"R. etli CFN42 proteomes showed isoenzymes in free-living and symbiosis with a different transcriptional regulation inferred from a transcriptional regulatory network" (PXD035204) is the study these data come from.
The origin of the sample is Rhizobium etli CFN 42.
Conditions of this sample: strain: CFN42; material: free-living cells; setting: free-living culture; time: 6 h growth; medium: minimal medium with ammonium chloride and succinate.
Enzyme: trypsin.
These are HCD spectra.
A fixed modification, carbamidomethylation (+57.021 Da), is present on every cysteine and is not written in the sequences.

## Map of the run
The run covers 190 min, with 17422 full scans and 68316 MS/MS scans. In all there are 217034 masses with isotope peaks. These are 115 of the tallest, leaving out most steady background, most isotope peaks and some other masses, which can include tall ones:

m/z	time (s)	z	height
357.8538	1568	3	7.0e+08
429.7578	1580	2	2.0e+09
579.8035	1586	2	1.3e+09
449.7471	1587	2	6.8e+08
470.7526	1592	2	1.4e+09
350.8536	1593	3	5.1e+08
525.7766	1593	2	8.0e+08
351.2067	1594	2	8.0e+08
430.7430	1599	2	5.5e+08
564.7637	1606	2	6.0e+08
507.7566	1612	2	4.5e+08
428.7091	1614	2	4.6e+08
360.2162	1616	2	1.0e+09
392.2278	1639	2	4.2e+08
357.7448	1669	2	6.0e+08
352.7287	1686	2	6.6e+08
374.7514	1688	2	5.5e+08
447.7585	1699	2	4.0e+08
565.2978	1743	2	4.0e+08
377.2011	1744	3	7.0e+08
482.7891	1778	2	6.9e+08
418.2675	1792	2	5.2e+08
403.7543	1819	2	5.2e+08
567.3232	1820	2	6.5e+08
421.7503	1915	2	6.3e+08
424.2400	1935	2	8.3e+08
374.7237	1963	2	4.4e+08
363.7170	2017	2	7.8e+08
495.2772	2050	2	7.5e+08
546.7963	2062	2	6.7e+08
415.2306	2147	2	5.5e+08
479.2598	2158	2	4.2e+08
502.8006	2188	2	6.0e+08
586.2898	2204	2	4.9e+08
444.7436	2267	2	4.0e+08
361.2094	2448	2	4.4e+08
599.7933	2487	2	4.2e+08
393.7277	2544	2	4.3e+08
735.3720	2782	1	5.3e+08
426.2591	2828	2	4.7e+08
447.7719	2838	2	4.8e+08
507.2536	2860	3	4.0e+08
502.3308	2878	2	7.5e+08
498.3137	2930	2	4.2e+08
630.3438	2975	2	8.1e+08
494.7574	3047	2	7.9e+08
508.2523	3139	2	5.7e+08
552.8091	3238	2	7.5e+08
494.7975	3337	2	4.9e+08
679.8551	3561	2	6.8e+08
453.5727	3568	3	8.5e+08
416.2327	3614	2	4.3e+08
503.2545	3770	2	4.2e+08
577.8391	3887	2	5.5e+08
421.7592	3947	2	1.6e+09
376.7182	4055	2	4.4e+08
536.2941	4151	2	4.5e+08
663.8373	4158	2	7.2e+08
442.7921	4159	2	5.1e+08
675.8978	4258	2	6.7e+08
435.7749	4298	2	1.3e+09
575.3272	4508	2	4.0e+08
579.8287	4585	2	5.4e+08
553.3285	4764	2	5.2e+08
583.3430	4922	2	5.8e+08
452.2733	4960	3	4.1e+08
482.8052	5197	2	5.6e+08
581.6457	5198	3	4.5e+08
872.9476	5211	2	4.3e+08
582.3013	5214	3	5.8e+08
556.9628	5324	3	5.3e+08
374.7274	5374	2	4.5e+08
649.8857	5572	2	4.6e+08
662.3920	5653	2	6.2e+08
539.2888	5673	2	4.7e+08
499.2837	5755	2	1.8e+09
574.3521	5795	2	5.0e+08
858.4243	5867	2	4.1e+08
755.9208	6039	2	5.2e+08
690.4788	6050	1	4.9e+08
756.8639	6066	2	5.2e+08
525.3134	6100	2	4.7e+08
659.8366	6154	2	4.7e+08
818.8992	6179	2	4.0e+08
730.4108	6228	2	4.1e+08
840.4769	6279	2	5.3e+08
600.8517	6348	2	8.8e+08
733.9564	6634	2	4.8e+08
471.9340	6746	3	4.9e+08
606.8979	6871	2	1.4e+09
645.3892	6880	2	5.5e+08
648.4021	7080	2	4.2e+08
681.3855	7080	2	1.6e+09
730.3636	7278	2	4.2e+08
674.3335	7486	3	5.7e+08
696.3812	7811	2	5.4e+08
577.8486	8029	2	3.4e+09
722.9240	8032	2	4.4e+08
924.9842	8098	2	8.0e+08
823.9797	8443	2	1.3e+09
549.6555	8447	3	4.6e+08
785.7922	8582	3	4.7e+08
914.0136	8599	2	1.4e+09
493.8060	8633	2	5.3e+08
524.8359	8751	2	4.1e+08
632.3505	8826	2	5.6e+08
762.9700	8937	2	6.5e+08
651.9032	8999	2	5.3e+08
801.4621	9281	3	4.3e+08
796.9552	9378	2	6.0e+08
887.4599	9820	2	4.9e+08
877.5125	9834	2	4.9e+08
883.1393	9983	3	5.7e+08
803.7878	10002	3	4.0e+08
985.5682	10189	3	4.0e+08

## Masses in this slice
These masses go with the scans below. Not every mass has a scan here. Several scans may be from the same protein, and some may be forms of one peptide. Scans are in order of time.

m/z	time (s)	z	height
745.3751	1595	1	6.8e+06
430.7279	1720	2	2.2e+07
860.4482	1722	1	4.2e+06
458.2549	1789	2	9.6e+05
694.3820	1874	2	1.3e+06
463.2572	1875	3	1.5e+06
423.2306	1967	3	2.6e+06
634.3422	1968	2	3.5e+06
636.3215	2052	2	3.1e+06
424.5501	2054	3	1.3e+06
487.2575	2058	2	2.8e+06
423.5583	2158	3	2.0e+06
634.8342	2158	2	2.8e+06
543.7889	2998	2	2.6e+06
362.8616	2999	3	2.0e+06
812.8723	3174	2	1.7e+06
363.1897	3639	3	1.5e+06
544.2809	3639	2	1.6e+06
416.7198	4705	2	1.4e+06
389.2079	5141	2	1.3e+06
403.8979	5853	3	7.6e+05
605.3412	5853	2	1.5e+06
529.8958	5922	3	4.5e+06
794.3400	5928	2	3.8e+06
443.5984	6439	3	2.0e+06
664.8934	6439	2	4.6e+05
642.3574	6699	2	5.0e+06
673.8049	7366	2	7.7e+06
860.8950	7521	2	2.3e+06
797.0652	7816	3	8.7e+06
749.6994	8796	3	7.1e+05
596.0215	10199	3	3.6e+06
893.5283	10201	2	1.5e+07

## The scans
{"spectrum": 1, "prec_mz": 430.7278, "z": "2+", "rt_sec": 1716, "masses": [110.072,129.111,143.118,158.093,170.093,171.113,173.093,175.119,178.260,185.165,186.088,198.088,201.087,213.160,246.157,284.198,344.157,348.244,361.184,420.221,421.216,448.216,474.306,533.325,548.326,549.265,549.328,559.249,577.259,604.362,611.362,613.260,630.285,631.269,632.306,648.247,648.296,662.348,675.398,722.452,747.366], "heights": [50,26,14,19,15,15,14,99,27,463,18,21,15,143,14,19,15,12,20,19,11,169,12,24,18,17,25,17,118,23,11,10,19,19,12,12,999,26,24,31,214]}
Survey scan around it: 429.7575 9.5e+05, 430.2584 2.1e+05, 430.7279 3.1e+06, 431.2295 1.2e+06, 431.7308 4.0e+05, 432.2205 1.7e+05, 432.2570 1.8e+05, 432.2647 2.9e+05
Interpretation: IVAESGER [0.99]
Protein: LPS-assembly protein LptD (lptD, Q2KA81)
Annotated peaks: 143.118: internal VA-CO, 158.093: y1-NH3, 171.113: internal VA, 173.093: internal AE-CO, 175.119: y1, 185.165: a2, 201.087: internal AE, 213.160: b2, 284.198: b3, 344.157: y3-NH3, 361.184: y3, 448.216: y4, 559.249: y5-H2O, 577.259: y5, 630.285: y6-H2O, 631.269: y6-NH3, 648.296: y6, 747.366: y7

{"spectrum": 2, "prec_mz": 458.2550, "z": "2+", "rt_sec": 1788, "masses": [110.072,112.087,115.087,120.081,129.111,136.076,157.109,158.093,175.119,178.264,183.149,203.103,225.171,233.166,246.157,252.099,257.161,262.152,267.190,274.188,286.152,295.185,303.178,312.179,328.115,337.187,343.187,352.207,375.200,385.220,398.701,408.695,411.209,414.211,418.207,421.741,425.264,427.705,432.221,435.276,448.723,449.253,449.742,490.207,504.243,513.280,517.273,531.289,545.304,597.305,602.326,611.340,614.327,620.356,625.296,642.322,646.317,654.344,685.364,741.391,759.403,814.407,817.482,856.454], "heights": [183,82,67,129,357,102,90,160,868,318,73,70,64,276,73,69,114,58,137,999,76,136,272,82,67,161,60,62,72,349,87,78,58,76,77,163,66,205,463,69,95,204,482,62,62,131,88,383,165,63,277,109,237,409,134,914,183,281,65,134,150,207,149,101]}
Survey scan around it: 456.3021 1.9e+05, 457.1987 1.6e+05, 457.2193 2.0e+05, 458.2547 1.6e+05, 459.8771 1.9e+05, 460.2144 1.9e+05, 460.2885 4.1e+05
Interpretation: RIDGAEVR [0.99]
Protein: Probable transcriptional regulator protein, LacI family (RHE_PF00288, Q2JZ08)
Annotated peaks: 112.087: immonium R-NH3, 157.109: y1-H2O, 158.093: y1-NH3, 175.119: y1, 257.161: y2-NH3, 274.188: y2, 385.220: b3, 449.253: parent-H2O²⁺, 449.742: parent-NH3²⁺, 513.280: b5, 531.289: y5, 614.327: a6, 625.296: b6-NH3, 642.322: b6, 646.317: y6, 741.391: b7, 759.403: y7

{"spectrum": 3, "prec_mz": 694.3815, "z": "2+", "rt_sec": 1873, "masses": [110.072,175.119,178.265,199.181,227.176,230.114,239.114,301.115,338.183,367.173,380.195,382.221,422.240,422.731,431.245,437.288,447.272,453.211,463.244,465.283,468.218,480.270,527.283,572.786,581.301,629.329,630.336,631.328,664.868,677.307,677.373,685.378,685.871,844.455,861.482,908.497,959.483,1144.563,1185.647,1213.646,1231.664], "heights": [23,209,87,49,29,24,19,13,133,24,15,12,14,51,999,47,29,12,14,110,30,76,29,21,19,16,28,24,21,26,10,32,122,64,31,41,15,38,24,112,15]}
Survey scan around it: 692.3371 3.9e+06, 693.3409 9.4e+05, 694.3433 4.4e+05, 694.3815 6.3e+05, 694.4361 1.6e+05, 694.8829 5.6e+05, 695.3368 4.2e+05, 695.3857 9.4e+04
Interpretation: LIANDPQRPAHR [0.90]
Protein: Probable transcriptional regulator protein, LacI family (RHE_PF00288, Q2JZ08)
Annotated peaks: 110.072: immonium H, 175.119: y1, 199.181: a2, 227.176: b2, 301.115: internal AND, 382.221: internal PQR, 422.731: y7-NH3²⁺, 431.245: y7²⁺, 463.244: y4-NH3, 480.270: y4, 527.283: b5, 572.786: y10-NH3²⁺, 581.301: y10²⁺, 629.329: y11-NH3²⁺, 685.378: parent-H2O²⁺, 685.871: parent-NH3²⁺, 844.455: y7-NH3, 861.482: y7, 908.497: b8, 959.483: y8-NH3, 1144.563: y10-NH3, 1185.647: a11, 1213.646: b11

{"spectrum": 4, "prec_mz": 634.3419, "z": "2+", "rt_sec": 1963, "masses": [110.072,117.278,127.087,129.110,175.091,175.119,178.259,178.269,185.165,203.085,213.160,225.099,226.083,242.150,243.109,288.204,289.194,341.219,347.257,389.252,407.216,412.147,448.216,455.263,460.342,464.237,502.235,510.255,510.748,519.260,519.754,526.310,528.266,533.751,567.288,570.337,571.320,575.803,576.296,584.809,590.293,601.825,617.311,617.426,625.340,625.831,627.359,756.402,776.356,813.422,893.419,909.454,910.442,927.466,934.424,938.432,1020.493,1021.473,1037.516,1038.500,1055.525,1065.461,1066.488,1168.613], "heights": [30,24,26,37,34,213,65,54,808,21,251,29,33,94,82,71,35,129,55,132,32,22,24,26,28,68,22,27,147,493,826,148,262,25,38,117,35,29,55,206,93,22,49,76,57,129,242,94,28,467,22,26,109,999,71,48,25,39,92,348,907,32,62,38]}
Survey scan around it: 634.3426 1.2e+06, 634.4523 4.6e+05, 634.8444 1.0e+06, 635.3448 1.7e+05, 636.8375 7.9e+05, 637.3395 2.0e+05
Interpretation: VIQNGETHTIR [0.99]
Protein: LPS-assembly protein LptD (lptD, Q2KA81)
Annotated peaks: 110.072: immonium H, 175.119: y1, 185.165: a2, 213.160: b2, 242.150: internal IQ, 243.109: internal QN, 288.204: y2, 341.219: b3, 389.252: y3, 407.216: y7²⁺, 455.263: b4, 464.237: y8²⁺, 519.260: y9-H2O²⁺, 519.754: y9-NH3²⁺, 526.310: y4, 528.266: y9²⁺, 575.803: y10-H2O²⁺, 576.296: y10-NH3²⁺, 584.809: y10²⁺, 625.340: parent-H2O²⁺, 625.831: parent-NH3²⁺, 627.359: y5, 756.402: y6, 813.422: y7, 909.454: y8-H2O, 910.442: y8-NH3, 927.466: y8, 1037.516: y9-H2O, 1038.500: y9-NH3, 1055.525: y9, 1168.613: y10

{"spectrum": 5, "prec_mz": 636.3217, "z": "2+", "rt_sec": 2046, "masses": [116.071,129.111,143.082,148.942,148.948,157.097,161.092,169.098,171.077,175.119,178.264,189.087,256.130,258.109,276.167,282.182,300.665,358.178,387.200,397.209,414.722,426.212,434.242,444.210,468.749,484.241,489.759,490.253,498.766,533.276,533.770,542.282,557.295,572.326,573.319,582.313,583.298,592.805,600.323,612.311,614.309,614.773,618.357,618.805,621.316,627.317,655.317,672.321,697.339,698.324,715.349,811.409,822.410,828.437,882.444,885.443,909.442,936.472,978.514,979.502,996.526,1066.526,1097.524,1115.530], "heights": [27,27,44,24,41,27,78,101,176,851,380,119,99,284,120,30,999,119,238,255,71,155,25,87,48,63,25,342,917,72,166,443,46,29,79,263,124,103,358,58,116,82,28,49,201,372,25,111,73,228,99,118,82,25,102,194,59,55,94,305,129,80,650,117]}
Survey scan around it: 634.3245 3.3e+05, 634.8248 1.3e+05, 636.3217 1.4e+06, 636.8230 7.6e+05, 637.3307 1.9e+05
Interpretation: STSPAIDGRPDR [0.99]
Protein: DNA translocase FtsK (ftsK2, Q2K369)
Annotated peaks: 161.092: a2, 169.098: internal PA, 171.077: b2-H2O, 175.119: y1, 189.087: b2, 256.130: internal SPA, 258.109: b3-H2O, 282.182: internal PAI, 358.178: y6²⁺, 387.200: y3, 397.209: internal PAID, 414.722: y7²⁺, 426.212: internal DGRP, 444.210: b5, 489.759: y9-H2O²⁺, 490.253: y9-NH3²⁺, 498.766: y9²⁺, 533.276: y10-H2O²⁺, 533.770: y10-NH3²⁺, 542.282: y10²⁺, 557.295: b6, 582.313: y5-H2O, 583.298: y5-NH3, 592.805: y11²⁺, 600.323: y5, 627.317: parent-H2O²⁺, 672.321: b7, 697.339: y6-H2O, 698.324: y6-NH3, 715.349: y6, 811.409: y7-NH3, 828.437: y7, 882.444: y8-NH3, 885.443: b9, 978.514: y9-H2O, 979.502: y9-NH3, 996.526: y9, 1066.526: y10-NH3, 1097.524: b11

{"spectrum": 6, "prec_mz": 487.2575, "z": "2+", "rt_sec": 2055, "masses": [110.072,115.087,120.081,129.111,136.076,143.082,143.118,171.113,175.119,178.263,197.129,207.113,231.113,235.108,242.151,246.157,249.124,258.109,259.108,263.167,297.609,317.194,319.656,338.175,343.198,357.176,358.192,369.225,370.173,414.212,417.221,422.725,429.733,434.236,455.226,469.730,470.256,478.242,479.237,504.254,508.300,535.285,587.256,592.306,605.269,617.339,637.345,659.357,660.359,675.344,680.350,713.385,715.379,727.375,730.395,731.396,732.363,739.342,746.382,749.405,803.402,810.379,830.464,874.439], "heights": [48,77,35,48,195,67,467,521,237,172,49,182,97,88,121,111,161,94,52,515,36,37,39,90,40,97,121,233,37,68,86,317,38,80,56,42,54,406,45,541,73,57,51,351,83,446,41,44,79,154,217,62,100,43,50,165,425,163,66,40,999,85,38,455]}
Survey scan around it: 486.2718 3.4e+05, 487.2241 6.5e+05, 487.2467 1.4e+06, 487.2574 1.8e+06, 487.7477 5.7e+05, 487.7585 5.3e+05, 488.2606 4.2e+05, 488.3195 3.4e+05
Interpretation: VAADISNQR [0.99]
Protein: Glutathione hydrolase proenzyme (ggt1, Q2K8A6)
Annotated peaks: 115.087: internal AA-CO, 143.082: internal AA, 143.118: a2, 171.113: b2, 175.119: y1, 242.151: b3, 258.109: internal AAD, 357.176: b4, 417.221: y3, 504.254: y4, 617.339: y5, 732.363: y6, 803.402: y7, 874.439: y8

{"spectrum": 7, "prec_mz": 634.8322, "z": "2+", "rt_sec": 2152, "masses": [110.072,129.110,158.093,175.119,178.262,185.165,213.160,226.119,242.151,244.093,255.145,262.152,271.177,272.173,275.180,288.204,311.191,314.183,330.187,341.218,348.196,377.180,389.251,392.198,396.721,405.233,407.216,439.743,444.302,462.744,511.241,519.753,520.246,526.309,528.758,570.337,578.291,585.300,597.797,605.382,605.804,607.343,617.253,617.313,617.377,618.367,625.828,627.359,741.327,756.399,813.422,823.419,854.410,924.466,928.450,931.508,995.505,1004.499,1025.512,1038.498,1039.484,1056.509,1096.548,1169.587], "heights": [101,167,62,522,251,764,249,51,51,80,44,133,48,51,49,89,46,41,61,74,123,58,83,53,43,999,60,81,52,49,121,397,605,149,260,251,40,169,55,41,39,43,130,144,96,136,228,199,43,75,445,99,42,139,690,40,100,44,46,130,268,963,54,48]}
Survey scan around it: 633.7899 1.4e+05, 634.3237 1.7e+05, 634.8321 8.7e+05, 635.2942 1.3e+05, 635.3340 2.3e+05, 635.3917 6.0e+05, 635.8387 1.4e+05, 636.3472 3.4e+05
Compared with scan 4, the neutral mass is about 0.98 Da heavier. Recurring here: scan 4's y1, y2, y3, y4, y5, y6, y7 and y7²⁺. Shifted by that mass, divided by the ion's charge: that scan's y8 to 928.450, y9 to 1056.509, y9²⁺ to 528.758, y10 to 1169.587, y10²⁺ to 585.300.
Interpretation: VIQN(deam)GETHTIR [0.99]
Protein: LPS-assembly protein LptD (lptD, Q2KA81)
Annotated peaks: 110.072: immonium H, 158.093: y1-NH3, 175.119: y1, 185.165: a2, 213.160: b2, 242.151: internal IQ, 244.093: internal QN(deam), 271.177: y2-NH3, 288.204: y2, 314.183: y5²⁺, 341.218: b3, 389.251: y3, 407.216: y7²⁺, 519.753: y9-H2O²⁺, 520.246: y9-NH3²⁺, 526.309: y4, 528.758: y9²⁺, 585.300: y10²⁺, 625.828: parent-H2O²⁺, 627.359: y5, 756.399: y6, 813.422: y7, 928.450: y8, 1038.498: y9-H2O, 1039.484: y9-NH3, 1056.509: y9, 1169.587: y10

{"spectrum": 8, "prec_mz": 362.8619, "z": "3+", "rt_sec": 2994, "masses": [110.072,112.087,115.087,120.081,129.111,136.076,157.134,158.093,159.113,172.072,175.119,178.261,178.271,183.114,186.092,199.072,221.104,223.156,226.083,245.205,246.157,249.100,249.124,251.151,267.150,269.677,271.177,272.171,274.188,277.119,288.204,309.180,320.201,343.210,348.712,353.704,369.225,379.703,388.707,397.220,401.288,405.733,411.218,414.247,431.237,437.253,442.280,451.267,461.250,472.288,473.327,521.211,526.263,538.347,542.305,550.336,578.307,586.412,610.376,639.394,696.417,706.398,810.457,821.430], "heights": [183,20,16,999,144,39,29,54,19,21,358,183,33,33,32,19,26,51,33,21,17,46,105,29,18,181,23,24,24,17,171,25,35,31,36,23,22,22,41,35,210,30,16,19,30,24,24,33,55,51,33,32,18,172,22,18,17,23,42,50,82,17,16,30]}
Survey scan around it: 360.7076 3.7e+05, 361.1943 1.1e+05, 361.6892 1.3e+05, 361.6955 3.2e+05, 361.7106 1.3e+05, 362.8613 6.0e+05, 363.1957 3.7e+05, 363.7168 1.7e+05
Interpretation: FENGTHILR [0.99]
Protein: LPS-assembly protein LptD (lptD, Q2KA81)
Annotated peaks: 110.072: immonium H, 112.087: immonium R-NH3, 120.081: immonium F, 158.093: y1-NH3, 172.072: internal NG, 175.119: y1, 223.156: internal HI-CO, 249.124: a2, 251.151: internal HI, 269.677: y4²⁺, 271.177: y2-NH3, 277.119: b2, 288.204: y2, 320.201: y5²⁺, 348.712: y6²⁺, 397.220: y7-NH3²⁺, 401.288: y3, 405.733: y7²⁺, 461.250: y8-H2O²⁺, 538.347: y4, 639.394: y5, 696.417: y6, 810.457: y7

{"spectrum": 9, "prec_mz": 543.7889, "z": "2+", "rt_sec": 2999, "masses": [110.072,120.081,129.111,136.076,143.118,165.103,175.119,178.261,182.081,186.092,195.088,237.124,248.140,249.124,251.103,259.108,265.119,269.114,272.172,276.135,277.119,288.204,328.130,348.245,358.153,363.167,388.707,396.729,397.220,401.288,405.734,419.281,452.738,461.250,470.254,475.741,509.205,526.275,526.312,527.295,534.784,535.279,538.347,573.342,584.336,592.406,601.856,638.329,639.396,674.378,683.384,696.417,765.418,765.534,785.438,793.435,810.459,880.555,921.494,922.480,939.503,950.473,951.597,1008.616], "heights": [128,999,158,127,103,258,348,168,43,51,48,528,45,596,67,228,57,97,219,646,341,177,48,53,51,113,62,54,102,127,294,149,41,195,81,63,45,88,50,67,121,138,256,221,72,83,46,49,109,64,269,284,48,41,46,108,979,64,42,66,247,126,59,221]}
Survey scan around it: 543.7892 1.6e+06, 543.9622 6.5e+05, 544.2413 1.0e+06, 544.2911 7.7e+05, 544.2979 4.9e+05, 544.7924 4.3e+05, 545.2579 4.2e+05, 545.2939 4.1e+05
The same neutral mass as scan 8, at another charge and at about the same time. The peaks in common include scan 8's y1, y2, y3, y4, y5, y6, y7 and y7²⁺.
Interpretation: FENGTHILR [0.99]
Protein: LPS-assembly protein LptD (lptD, Q2KA81)
Annotated peaks: 110.072: immonium H, 120.081: immonium F, 175.119: y1, 249.124: a2, 259.108: b2-H2O, 277.119: b2, 288.204: y2, 363.167: a3, 396.729: y7-H2O²⁺, 397.220: y7-NH3²⁺, 401.288: y3, 405.734: y7²⁺, 461.250: y8-H2O²⁺, 470.254: y8²⁺, 534.784: parent-H2O²⁺, 535.279: parent-NH3²⁺, 538.347: y4, 639.396: y5, 696.417: y6, 793.435: y7-NH3, 810.459: y7, 921.494: y8-H2O, 922.480: y8-NH3, 939.503: y8

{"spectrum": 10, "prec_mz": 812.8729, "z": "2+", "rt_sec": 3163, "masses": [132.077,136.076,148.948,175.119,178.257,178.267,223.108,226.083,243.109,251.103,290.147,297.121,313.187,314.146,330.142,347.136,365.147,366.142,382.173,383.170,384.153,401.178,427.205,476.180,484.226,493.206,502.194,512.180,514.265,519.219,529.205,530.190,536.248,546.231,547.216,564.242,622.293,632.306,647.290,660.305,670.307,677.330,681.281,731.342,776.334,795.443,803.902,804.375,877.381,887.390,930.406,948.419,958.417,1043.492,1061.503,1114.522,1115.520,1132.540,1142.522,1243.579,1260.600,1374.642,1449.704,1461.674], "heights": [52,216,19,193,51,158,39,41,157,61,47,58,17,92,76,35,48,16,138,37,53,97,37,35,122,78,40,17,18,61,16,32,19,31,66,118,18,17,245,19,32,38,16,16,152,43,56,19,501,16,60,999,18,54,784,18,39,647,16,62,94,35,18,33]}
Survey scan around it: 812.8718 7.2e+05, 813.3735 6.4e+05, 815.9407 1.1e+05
Interpretation: YSNQALATEYGHDR [0.99]
Protein: Hypothetical conserved protein (RHE_CH03636, Q2K445)
Annotated peaks: 136.076: immonium Y, 175.119: y1, 223.108: a2, 243.109: internal NQ, 251.103: b2, 290.147: y2, 313.187: internal QAL, 314.146: internal NQA, 330.142: internal SNQ, 347.136: b3-H2O, 365.147: b3, 401.178: internal SNQA, 427.205: y3, 476.180: b4-NH3, 484.226: y4, 493.206: b4, 536.248: a5, 546.231: b5-H2O, 547.216: b5-NH3, 564.242: b5, 622.293: y11-NH3²⁺, 647.290: y5, 660.305: b6-NH3, 677.330: b6, 731.342: y13²⁺, 776.334: y6, 877.381: y7, 930.406: y8-H2O, 948.419: y8, 1043.492: y9-H2O, 1061.503: y9, 1114.522: y10-H2O, 1115.520: y10-NH3, 1132.540: y10, 1243.579: y11-NH3, 1260.600: y11, 1374.642: y12, 1461.674: y13

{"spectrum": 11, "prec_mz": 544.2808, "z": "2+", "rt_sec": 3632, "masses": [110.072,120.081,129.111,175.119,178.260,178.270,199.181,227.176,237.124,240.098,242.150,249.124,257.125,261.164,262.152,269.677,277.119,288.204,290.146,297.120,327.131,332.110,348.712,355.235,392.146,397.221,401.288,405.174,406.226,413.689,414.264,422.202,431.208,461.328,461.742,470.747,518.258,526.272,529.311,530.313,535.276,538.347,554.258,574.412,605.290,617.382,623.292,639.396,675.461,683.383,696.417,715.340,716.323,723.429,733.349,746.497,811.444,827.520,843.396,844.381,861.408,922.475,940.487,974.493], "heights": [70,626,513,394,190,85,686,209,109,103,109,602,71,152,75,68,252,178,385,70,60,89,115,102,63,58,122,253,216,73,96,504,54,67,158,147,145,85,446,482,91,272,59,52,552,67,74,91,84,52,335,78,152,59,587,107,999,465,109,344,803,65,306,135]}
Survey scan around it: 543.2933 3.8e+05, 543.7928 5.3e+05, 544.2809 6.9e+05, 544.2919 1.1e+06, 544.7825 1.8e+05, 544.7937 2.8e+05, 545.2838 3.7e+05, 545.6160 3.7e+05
Relative to scan 8, this peptide measures about 0.98 Da heavier. Recurring here: scan 8's y1, y2, y3, y4, y4²⁺, y5, y6 and y6²⁺. Moved by the same mass, divided by the ion's charge: scan 8's y7 to 811.444, y7²⁺ to 406.226.
Interpretation: FEN(deam)GTHILR [0.99]
Protein: LPS-assembly protein LptD (lptD, Q2KA81)
Annotated peaks: 110.072: immonium H, 120.081: immonium F, 175.119: y1, 249.124: a2, 261.164: y4-NH3²⁺, 269.677: y4²⁺, 277.119: b2, 288.204: y2, 348.712: y6²⁺, 392.146: b3, 397.221: y7-H2O²⁺, 401.288: y3, 406.226: y7²⁺, 461.742: y8-H2O²⁺, 470.747: y8²⁺, 535.276: parent-H2O²⁺, 538.347: y4, 639.396: y5, 696.417: y6, 811.444: y7, 922.475: y8-H2O, 940.487: y8

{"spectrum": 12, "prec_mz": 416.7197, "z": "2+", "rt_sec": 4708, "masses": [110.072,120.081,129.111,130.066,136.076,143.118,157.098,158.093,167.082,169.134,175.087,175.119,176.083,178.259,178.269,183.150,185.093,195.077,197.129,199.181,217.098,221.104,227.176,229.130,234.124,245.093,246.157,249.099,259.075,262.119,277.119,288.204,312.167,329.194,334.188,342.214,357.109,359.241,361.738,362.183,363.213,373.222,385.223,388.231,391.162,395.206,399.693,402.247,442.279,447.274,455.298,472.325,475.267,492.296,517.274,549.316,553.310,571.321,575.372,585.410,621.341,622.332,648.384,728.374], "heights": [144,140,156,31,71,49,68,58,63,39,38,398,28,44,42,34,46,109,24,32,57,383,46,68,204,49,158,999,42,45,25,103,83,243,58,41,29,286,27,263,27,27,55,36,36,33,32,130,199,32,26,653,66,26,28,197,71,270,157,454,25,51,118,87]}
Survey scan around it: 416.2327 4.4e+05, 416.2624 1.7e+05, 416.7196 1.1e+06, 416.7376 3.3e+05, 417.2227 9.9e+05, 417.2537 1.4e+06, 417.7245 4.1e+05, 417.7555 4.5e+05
Interpretation: NFELPGR [0.90]
Protein: Glutathione hydrolase proenzyme (ggt1, Q2K8A6)
Annotated peaks: 120.081: immonium F, 158.093: y1-NH3, 175.119: y1, 234.124: a2, 245.093: b2-NH3, 262.119: b2, 312.167: y3-NH3, 329.194: y3, 391.162: b3, 442.279: y4, 553.310: y5-H2O, 571.321: y5

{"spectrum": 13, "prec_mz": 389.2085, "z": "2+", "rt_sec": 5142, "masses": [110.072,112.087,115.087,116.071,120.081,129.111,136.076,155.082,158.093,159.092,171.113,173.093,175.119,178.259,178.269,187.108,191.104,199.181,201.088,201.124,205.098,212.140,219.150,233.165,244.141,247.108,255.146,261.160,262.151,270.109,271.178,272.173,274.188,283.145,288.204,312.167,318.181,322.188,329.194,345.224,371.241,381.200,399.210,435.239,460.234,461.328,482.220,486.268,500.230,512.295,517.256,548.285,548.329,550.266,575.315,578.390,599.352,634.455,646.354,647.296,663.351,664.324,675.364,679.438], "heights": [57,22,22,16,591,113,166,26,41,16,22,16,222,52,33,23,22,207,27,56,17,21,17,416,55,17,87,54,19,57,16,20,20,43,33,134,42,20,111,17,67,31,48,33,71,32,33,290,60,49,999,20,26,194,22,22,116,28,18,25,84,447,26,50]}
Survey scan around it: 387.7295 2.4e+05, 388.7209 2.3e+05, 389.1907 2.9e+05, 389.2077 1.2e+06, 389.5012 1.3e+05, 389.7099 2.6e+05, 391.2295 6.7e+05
Interpretation: LFGMGPR [0.99]
Protein: DNA translocase FtsK (ftsK2, Q2K369)
Annotated peaks: 112.087: immonium R-NH3, 120.081: immonium F, 155.082: internal GP, 158.093: y1-NH3, 175.119: y1, 205.098: internal FG, 233.165: a2, 255.146: y2-NH3, 261.160: b2, 272.173: y2, 312.167: y3-NH3, 318.181: b3, 329.194: y3, 460.234: y4, 500.230: y5-NH3, 517.256: y5, 647.296: y6-NH3, 664.324: y6

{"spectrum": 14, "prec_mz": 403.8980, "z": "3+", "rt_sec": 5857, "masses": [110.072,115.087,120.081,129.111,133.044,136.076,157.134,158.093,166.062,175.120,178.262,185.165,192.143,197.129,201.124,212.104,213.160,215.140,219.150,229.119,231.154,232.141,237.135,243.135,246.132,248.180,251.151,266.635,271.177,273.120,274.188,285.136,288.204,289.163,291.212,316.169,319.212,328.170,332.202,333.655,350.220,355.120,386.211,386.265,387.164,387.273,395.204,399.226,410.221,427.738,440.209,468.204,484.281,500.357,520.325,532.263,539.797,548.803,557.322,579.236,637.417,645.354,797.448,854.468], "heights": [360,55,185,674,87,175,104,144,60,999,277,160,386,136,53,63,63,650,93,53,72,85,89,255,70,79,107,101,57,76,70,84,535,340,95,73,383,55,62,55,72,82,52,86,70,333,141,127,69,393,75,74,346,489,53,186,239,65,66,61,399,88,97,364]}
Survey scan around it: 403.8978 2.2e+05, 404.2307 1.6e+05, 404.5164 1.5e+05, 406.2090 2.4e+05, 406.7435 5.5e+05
Interpretation: LELGCHLVLR [0.99]
Protein: Probable transcriptional regulator protein, LacI family (RHE_PF00288, Q2JZ08)
Annotated peaks: 110.072: immonium H, 133.044: immonium C(cam), 158.093: y1-NH3, 175.120: y1, 185.165: internal LV-CO, 213.160: internal LV, 215.140: a2, 243.135: b2, 251.151: internal HL, 271.177: y2-NH3, 288.204: y2, 319.212: y5²⁺, 350.220: internal HLV, 355.120: internal GCH, 387.273: y3, 399.226: y6²⁺, 427.738: y7²⁺, 468.204: internal LGCH, 484.281: y8²⁺, 500.357: y4, 539.797: y9-H2O²⁺, 548.803: y9²⁺, 637.417: y5, 797.448: y6, 854.468: y7

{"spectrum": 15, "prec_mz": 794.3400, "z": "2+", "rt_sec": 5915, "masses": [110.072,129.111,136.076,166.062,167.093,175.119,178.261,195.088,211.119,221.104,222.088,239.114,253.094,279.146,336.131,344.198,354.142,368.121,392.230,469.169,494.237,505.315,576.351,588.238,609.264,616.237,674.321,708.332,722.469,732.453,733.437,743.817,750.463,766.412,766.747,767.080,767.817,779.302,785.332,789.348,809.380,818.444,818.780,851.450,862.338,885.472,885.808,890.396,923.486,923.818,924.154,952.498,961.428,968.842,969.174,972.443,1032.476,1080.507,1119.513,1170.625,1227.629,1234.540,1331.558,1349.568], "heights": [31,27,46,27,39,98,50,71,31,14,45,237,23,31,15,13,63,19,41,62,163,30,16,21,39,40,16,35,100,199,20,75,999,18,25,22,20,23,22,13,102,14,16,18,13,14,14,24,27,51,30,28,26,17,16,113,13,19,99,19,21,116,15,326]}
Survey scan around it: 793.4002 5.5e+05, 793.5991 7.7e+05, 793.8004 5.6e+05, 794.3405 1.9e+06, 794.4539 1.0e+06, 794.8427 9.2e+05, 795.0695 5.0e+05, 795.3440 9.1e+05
Interpretation: THDDFYTVDGFDR [0.99]
Protein: LPS-assembly protein LptD (lptD, Q2KA81)
Annotated peaks: 110.072: immonium H, 136.076: immonium Y, 175.119: y1, 211.119: a2, 221.104: b2-H2O, 239.114: b2, 253.094: internal HD, 336.131: b3-H2O, 354.142: b3, 368.121: internal HDD, 469.169: b4, 494.237: y4, 588.238: a5, 609.264: y5, 616.237: b5, 708.332: y6, 743.817: y12²⁺, 779.302: b6, 785.332: parent-H2O²⁺, 809.380: y7, 862.338: b7-H2O, 972.443: y8, 1119.513: y9, 1234.540: y10, 1331.558: y11-H2O, 1349.568: y11

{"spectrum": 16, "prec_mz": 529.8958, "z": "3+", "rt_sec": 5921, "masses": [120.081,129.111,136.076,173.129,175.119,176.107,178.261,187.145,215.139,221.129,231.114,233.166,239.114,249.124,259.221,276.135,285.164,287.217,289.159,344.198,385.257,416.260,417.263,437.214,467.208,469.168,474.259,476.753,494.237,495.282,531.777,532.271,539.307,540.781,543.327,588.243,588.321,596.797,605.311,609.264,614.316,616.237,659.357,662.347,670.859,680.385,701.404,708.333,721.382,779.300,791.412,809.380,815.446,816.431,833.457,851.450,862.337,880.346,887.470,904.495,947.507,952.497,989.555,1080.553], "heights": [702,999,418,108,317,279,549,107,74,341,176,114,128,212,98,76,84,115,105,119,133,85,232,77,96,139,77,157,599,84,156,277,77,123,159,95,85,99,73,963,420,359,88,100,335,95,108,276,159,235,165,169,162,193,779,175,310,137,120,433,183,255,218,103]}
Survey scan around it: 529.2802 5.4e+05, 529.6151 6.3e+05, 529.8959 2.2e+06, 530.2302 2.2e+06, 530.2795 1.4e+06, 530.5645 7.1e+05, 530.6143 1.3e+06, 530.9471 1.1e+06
Same neutral mass as scan 15, at another charge and at about the same time. Shared peaks include scan 15's b4, b5, b6, y1, y4, y5, y6 and y7.
Interpretation: THDDFYTVDGFDR [0.99]
Protein: LPS-assembly protein LptD (lptD, Q2KA81)
Annotated peaks: 120.081: immonium F, 136.076: immonium Y, 175.119: y1, 239.114: b2, 437.214: y3, 469.168: b4, 494.237: y4, 588.243: a5, 609.264: y5, 616.237: b5, 708.333: y6, 779.300: b6, 809.380: y7, 862.337: b7-H2O, 880.346: b7
Probable second peptide in the scan: FTLFQTGNHGTPIR, 3+, precursor 530.28. Ions: 249.124: b2, 385.257: y3, 543.327: y5, 680.385: y6, 851.450: y8, 952.497: y9, 1080.553: y10

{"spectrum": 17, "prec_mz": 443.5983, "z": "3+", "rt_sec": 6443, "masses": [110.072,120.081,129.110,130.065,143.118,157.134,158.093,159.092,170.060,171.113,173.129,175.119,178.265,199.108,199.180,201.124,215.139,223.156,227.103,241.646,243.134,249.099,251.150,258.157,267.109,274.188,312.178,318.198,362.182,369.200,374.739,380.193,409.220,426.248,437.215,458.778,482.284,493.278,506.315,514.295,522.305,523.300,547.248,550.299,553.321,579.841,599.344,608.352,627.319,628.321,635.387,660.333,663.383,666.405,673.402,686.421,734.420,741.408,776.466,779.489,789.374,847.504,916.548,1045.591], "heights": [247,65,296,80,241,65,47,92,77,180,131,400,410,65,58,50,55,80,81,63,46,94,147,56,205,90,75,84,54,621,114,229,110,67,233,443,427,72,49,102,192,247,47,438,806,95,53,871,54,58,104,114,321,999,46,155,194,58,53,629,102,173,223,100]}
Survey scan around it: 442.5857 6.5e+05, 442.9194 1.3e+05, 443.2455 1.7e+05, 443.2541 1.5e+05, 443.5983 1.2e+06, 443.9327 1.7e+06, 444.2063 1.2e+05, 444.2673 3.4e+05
Interpretation: LGIEHLLALGHR [0.99]
Protein: Probable transcriptional regulator protein, LacI family (RHE_PF00288, Q2JZ08)
Annotated peaks: 110.072: immonium H, 143.118: a2, 158.093: y1-NH3, 171.113: b2, 175.119: y1, 215.139: internal IE-CO, 223.156: internal HL-CO, 241.646: y4²⁺, 243.134: internal IE, 249.099: internal EH-H2O, 251.150: internal HL, 267.109: internal EH, 312.178: y2, 362.182: internal IEH-H2O, 369.200: y3, 380.193: internal IEH, 437.215: internal GIEH, 458.778: y8²⁺, 482.284: y4, 493.278: internal IEHL, 514.295: y9-H2O²⁺, 522.305: a5, 523.300: y9²⁺, 550.299: b5, 553.321: y5, 579.841: y10²⁺, 599.344: y11-H2O²⁺, 608.352: y11²⁺, 635.387: a6, 663.383: b6, 666.405: y6, 776.466: b7, 779.489: y7, 847.504: b8, 916.548: y8, 1045.591: y9

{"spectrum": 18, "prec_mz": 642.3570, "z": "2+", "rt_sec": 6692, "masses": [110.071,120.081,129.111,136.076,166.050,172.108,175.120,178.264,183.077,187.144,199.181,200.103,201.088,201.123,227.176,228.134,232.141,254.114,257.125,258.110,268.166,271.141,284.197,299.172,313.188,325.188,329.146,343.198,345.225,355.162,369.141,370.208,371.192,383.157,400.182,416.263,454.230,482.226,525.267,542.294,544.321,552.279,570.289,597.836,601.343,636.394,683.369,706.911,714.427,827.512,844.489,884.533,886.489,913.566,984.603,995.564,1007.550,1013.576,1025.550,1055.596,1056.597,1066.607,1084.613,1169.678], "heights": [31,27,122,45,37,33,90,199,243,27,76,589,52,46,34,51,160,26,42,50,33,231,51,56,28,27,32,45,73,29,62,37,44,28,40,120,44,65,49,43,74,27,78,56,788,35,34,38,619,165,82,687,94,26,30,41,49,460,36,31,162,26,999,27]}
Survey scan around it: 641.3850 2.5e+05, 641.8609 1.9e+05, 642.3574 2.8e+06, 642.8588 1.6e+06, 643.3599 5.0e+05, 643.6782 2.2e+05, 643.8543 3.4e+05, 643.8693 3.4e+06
Interpretation: AQAEGLLGQALGR [0.99]
Protein: Hypothetical conserved protein (RHE_CH00883, Q2KBU2)
Annotated peaks: 172.108: a2, 175.120: y1, 183.077: b2-NH3, 199.181: internal LL-CO, 200.103: b2, 201.088: internal AE, 227.176: internal LL, 232.141: y2, 254.114: b3-NH3, 257.125: internal GQA, 258.110: internal AEG, 271.141: b3, 284.197: internal GLL, 299.172: internal LGQ, 313.188: internal QAL, 329.146: internal QAE, 345.225: y3, 370.208: internal LGQA, 371.192: internal AEGL, 383.157: b4-NH3, 400.182: b4, 416.263: y4, 542.294: a6, 544.321: y5, 552.279: b6-H2O, 570.289: b6, 597.836: y12-H2O²⁺, 601.343: y6, 683.369: b7, 714.427: y7, 827.512: y8, 884.533: y9, 995.564: y10-H2O, 1013.576: y10, 1066.607: y11-H2O, 1084.613: y11

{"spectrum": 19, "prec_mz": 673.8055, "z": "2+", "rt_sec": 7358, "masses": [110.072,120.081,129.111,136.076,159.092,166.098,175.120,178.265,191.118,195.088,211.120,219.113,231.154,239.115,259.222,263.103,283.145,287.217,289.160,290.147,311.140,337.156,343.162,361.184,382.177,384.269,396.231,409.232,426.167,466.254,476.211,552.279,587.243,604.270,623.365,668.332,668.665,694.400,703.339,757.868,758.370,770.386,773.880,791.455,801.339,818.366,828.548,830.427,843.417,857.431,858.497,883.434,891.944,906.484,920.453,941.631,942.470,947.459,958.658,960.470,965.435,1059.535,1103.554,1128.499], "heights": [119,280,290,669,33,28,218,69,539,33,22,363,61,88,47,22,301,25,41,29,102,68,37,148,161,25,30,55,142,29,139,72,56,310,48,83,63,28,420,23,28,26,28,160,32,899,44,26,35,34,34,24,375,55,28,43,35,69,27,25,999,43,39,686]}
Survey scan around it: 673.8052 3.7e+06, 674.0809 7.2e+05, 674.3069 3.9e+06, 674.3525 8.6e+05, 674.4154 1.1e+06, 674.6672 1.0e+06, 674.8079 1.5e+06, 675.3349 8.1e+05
Interpretation: AFYFDVQDADR [0.99]
Protein: LPS-assembly protein LptD (lptD, Q2KA81)
Annotated peaks: 120.081: immonium F, 136.076: immonium Y, 175.120: y1, 191.118: a2, 219.113: b2, 263.103: internal FD, 283.145: internal FY-CO, 290.147: y2, 311.140: internal FY, 343.162: internal DVQ, 361.184: y3, 382.177: b3, 426.167: internal YFD, 476.211: y4, 587.243: y5-NH3, 604.270: y5, 703.339: y6, 801.339: y7-NH3, 818.366: y7, 965.435: y8, 1128.499: y9

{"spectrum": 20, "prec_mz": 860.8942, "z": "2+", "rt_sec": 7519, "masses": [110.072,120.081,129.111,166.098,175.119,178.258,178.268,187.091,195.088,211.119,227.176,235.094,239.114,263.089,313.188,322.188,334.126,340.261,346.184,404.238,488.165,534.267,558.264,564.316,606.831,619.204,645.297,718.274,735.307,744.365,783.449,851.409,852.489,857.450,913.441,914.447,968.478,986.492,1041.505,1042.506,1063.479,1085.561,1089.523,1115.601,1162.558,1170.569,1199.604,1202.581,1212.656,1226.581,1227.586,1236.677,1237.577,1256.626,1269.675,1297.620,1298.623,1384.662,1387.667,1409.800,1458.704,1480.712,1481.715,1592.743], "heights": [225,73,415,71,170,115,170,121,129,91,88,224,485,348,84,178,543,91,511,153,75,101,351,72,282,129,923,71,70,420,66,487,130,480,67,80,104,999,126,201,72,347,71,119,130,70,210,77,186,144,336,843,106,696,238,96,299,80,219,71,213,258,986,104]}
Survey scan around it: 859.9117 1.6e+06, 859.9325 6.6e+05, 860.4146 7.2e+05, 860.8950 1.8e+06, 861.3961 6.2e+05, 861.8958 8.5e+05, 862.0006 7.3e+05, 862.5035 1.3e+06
Interpretation: MMAMGNVELVSPDGNR [0.99]
Protein: LPS-assembly protein LptD (lptD, Q2KA81)
Annotated peaks: 175.119: y1, 235.094: a2, 263.089: b2, 334.126: b3, 346.184: y3, 558.264: y5, 619.204: b6-NH3, 645.297: y6, 718.274: b7-NH3, 735.307: b7, 744.365: y7, 857.450: y8, 968.478: y9-H2O, 986.492: y9, 1085.561: y10, 1199.604: y11, 1256.626: y12, 1387.667: y13, 1458.704: y14

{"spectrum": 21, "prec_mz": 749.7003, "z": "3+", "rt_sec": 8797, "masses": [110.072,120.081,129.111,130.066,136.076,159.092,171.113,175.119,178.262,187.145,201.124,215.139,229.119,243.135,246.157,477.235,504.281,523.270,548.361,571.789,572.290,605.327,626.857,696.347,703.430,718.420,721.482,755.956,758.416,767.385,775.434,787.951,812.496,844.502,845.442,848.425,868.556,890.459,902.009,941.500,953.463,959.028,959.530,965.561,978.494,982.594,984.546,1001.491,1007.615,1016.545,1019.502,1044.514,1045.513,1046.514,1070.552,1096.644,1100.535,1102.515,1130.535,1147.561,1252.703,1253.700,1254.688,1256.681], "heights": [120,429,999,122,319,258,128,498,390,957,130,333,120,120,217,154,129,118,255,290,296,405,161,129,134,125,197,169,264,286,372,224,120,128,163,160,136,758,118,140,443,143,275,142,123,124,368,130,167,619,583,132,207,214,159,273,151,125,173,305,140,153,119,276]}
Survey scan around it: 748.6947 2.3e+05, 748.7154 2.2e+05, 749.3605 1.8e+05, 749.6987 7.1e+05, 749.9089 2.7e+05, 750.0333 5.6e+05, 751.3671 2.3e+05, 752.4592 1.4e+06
Interpretation: TPAAAHFAWFQEN(deam)GITSIER [0.99]
Protein: Glutathione hydrolase proenzyme (ggt1, Q2K8A6)
Annotated peaks: 110.072: immonium H, 120.081: immonium F, 159.092: immonium W, 171.113: a2, 175.119: y1, 477.235: b9²⁺, 504.281: y4, 605.327: y5, 696.347: b7, 767.385: b8, 775.434: y7, 890.459: y8, 953.463: b9, 1001.491: y9-H2O, 1019.502: y9, 1100.535: b10, 1130.535: y10-NH3, 1147.561: y10

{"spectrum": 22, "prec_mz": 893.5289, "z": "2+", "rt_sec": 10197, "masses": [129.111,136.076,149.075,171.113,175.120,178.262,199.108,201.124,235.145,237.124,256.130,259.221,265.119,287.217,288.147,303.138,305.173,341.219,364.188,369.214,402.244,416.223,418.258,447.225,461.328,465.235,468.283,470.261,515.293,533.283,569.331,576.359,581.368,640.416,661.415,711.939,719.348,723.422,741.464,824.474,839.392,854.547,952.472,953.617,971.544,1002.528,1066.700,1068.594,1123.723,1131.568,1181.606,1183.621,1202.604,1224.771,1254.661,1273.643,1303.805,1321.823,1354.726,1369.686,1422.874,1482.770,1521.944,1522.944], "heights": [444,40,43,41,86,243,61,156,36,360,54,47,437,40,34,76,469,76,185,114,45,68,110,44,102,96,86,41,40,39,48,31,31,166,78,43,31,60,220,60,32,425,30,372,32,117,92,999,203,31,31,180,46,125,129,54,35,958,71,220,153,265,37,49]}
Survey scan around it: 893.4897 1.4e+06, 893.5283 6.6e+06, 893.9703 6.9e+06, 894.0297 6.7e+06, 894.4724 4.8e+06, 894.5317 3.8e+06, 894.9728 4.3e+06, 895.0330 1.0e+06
Interpretation: TYVTPTGLVITPLLAAR [0.99]
Protein: LPS-assembly protein LptD (lptD, Q2KA81)
Annotated peaks: 136.076: immonium Y, 171.113: internal GL, 175.120: y1, 199.108: internal TP, 201.124: internal VT, 237.124: a2, 256.130: internal PTG, 265.119: b2, 364.188: b3, 369.214: internal PTGL, 447.225: b4-H2O, 465.235: b4, 468.283: internal PTGLV, 581.368: internal PTGLVI, 640.416: y6, 661.415: y13²⁺, 711.939: y14²⁺, 741.464: y7, 854.547: y8, 953.617: y9, 1066.700: y10, 1123.723: y11, 1224.771: y12, 1303.805: y13-H2O, 1321.823: y13, 1422.874: y14, 1521.944: y15, 1522.944: y15+i

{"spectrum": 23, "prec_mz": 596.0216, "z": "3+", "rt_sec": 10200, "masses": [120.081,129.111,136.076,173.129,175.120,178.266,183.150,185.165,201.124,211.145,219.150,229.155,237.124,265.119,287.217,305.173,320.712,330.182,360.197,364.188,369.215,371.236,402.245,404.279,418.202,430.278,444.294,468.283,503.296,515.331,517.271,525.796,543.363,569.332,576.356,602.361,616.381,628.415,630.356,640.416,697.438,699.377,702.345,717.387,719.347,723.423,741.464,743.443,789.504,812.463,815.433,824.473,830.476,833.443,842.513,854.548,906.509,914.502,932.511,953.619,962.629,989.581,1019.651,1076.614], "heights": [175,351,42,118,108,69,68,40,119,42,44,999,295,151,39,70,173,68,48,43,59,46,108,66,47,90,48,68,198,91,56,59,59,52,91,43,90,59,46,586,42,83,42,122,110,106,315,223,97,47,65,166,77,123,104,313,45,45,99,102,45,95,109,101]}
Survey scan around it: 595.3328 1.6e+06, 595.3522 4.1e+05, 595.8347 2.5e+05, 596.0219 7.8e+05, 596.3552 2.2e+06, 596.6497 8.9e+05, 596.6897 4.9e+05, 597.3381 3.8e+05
Same neutral mass as scan 22, in a different charge state and at about the same time. The peaks in common include that scan's b2, b3, y1, y6, y7, y8 and y9.
Interpretation: TYVTPTGLVITPLLAAR [0.99]
Protein: LPS-assembly protein LptD (lptD, Q2KA81)
Annotated peaks: 136.076: immonium Y, 175.120: y1, 237.124: a2, 265.119: b2, 320.712: y6²⁺, 364.188: b3, 369.215: internal PTGL, 371.236: y7²⁺, 430.278: y4, 468.283: internal PTGLV, 543.363: y5, 640.416: y6, 702.345: b7-H2O, 741.464: y7, 815.433: b8-H2O, 833.443: b8, 854.548: y8, 914.502: b9-H2O, 932.511: b9, 953.619: y9

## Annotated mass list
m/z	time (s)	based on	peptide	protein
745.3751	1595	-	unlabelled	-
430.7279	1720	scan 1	IVAESGER	lptD
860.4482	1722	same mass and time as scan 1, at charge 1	IVAESGER	lptD
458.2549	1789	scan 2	RIDGAEVR	Probable transcriptional regulator protein, LacI family (Q2JZ08)
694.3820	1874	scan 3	LIANDPQRPAHR	Probable transcriptional regulator protein, LacI family (Q2JZ08)
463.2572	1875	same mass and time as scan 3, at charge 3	LIANDPQRPAHR	Probable transcriptional regulator protein, LacI family (Q2JZ08)
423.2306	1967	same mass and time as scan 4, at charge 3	VIQNGETHTIR	lptD
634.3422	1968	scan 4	VIQNGETHTIR	lptD
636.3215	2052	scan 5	STSPAIDGRPDR	ftsK2
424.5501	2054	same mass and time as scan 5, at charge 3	STSPAIDGRPDR	ftsK2
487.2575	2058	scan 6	VAADISNQR	ggt1
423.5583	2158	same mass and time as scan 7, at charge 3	VIQN(deam)GETHTIR	lptD
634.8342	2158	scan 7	VIQN(deam)GETHTIR	lptD
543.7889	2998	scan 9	FENGTHILR	lptD
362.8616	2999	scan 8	FENGTHILR	lptD
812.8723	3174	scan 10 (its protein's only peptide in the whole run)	YSNQALATEYGHDR	Hypothetical conserved protein (Q2K445) (rests on one peptide)
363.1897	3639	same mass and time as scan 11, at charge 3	FEN(deam)GTHILR	lptD
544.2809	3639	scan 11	FEN(deam)GTHILR	lptD
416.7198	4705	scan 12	NFELPGR	ggt1
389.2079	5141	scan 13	LFGMGPR	ftsK2
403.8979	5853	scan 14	LELGCHLVLR	Probable transcriptional regulator protein, LacI family (Q2JZ08)
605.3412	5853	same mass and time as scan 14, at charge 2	LELGCHLVLR	Probable transcriptional regulator protein, LacI family (Q2JZ08)
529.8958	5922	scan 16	THDDFYTVDGFDR	lptD
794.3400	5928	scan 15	THDDFYTVDGFDR	lptD
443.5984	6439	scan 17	LGIEHLLALGHR	Probable transcriptional regulator protein, LacI family (Q2JZ08)
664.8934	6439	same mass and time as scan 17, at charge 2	LGIEHLLALGHR	Probable transcriptional regulator protein, LacI family (Q2JZ08)
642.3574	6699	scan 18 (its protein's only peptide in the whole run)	AQAEGLLGQALGR	Hypothetical conserved protein (Q2KBU2) (rests on one peptide)
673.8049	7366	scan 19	AFYFDVQDADR	lptD
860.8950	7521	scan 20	MMAMGNVELVSPDGNR	lptD
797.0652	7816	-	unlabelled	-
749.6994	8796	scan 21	TPAAAHFAWFQEN(deam)GITSIER	ggt1
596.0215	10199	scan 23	TYVTPTGLVITPLLAAR	lptD
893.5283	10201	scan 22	TYVTPTGLVITPLLAAR	lptD

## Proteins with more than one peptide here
- Scans 1, 4, 7, 8, 9, 11, 15, 16, 19, 20, 22 and 23: 7 peptides of LPS-assembly protein LptD (lptD, Q2KA81). These scans cover residues 98-113, 143-150, 186-196, 279-287, 373-383, 425-437 and 457-473 of its 776 residues.
- Scans 2, 3, 14 and 17: 4 peptides of Probable transcriptional regulator protein, LacI family (RHE_PF00288, Q2JZ08). These scans cover residues 109-116, 173-184 and 317-338 of its 345 residues.
- Scans 5 and 13: 2 peptides of DNA translocase FtsK (ftsK2, Q2K369). These scans cover residues 4-15 and 245-251 of its 894 residues.
- Scans 6, 12 and 21: 3 peptides of Glutathione hydrolase proenzyme (ggt1, Q2K8A6). These scans cover residues 3-9, 86-105 and 153-161 of its 530 residues.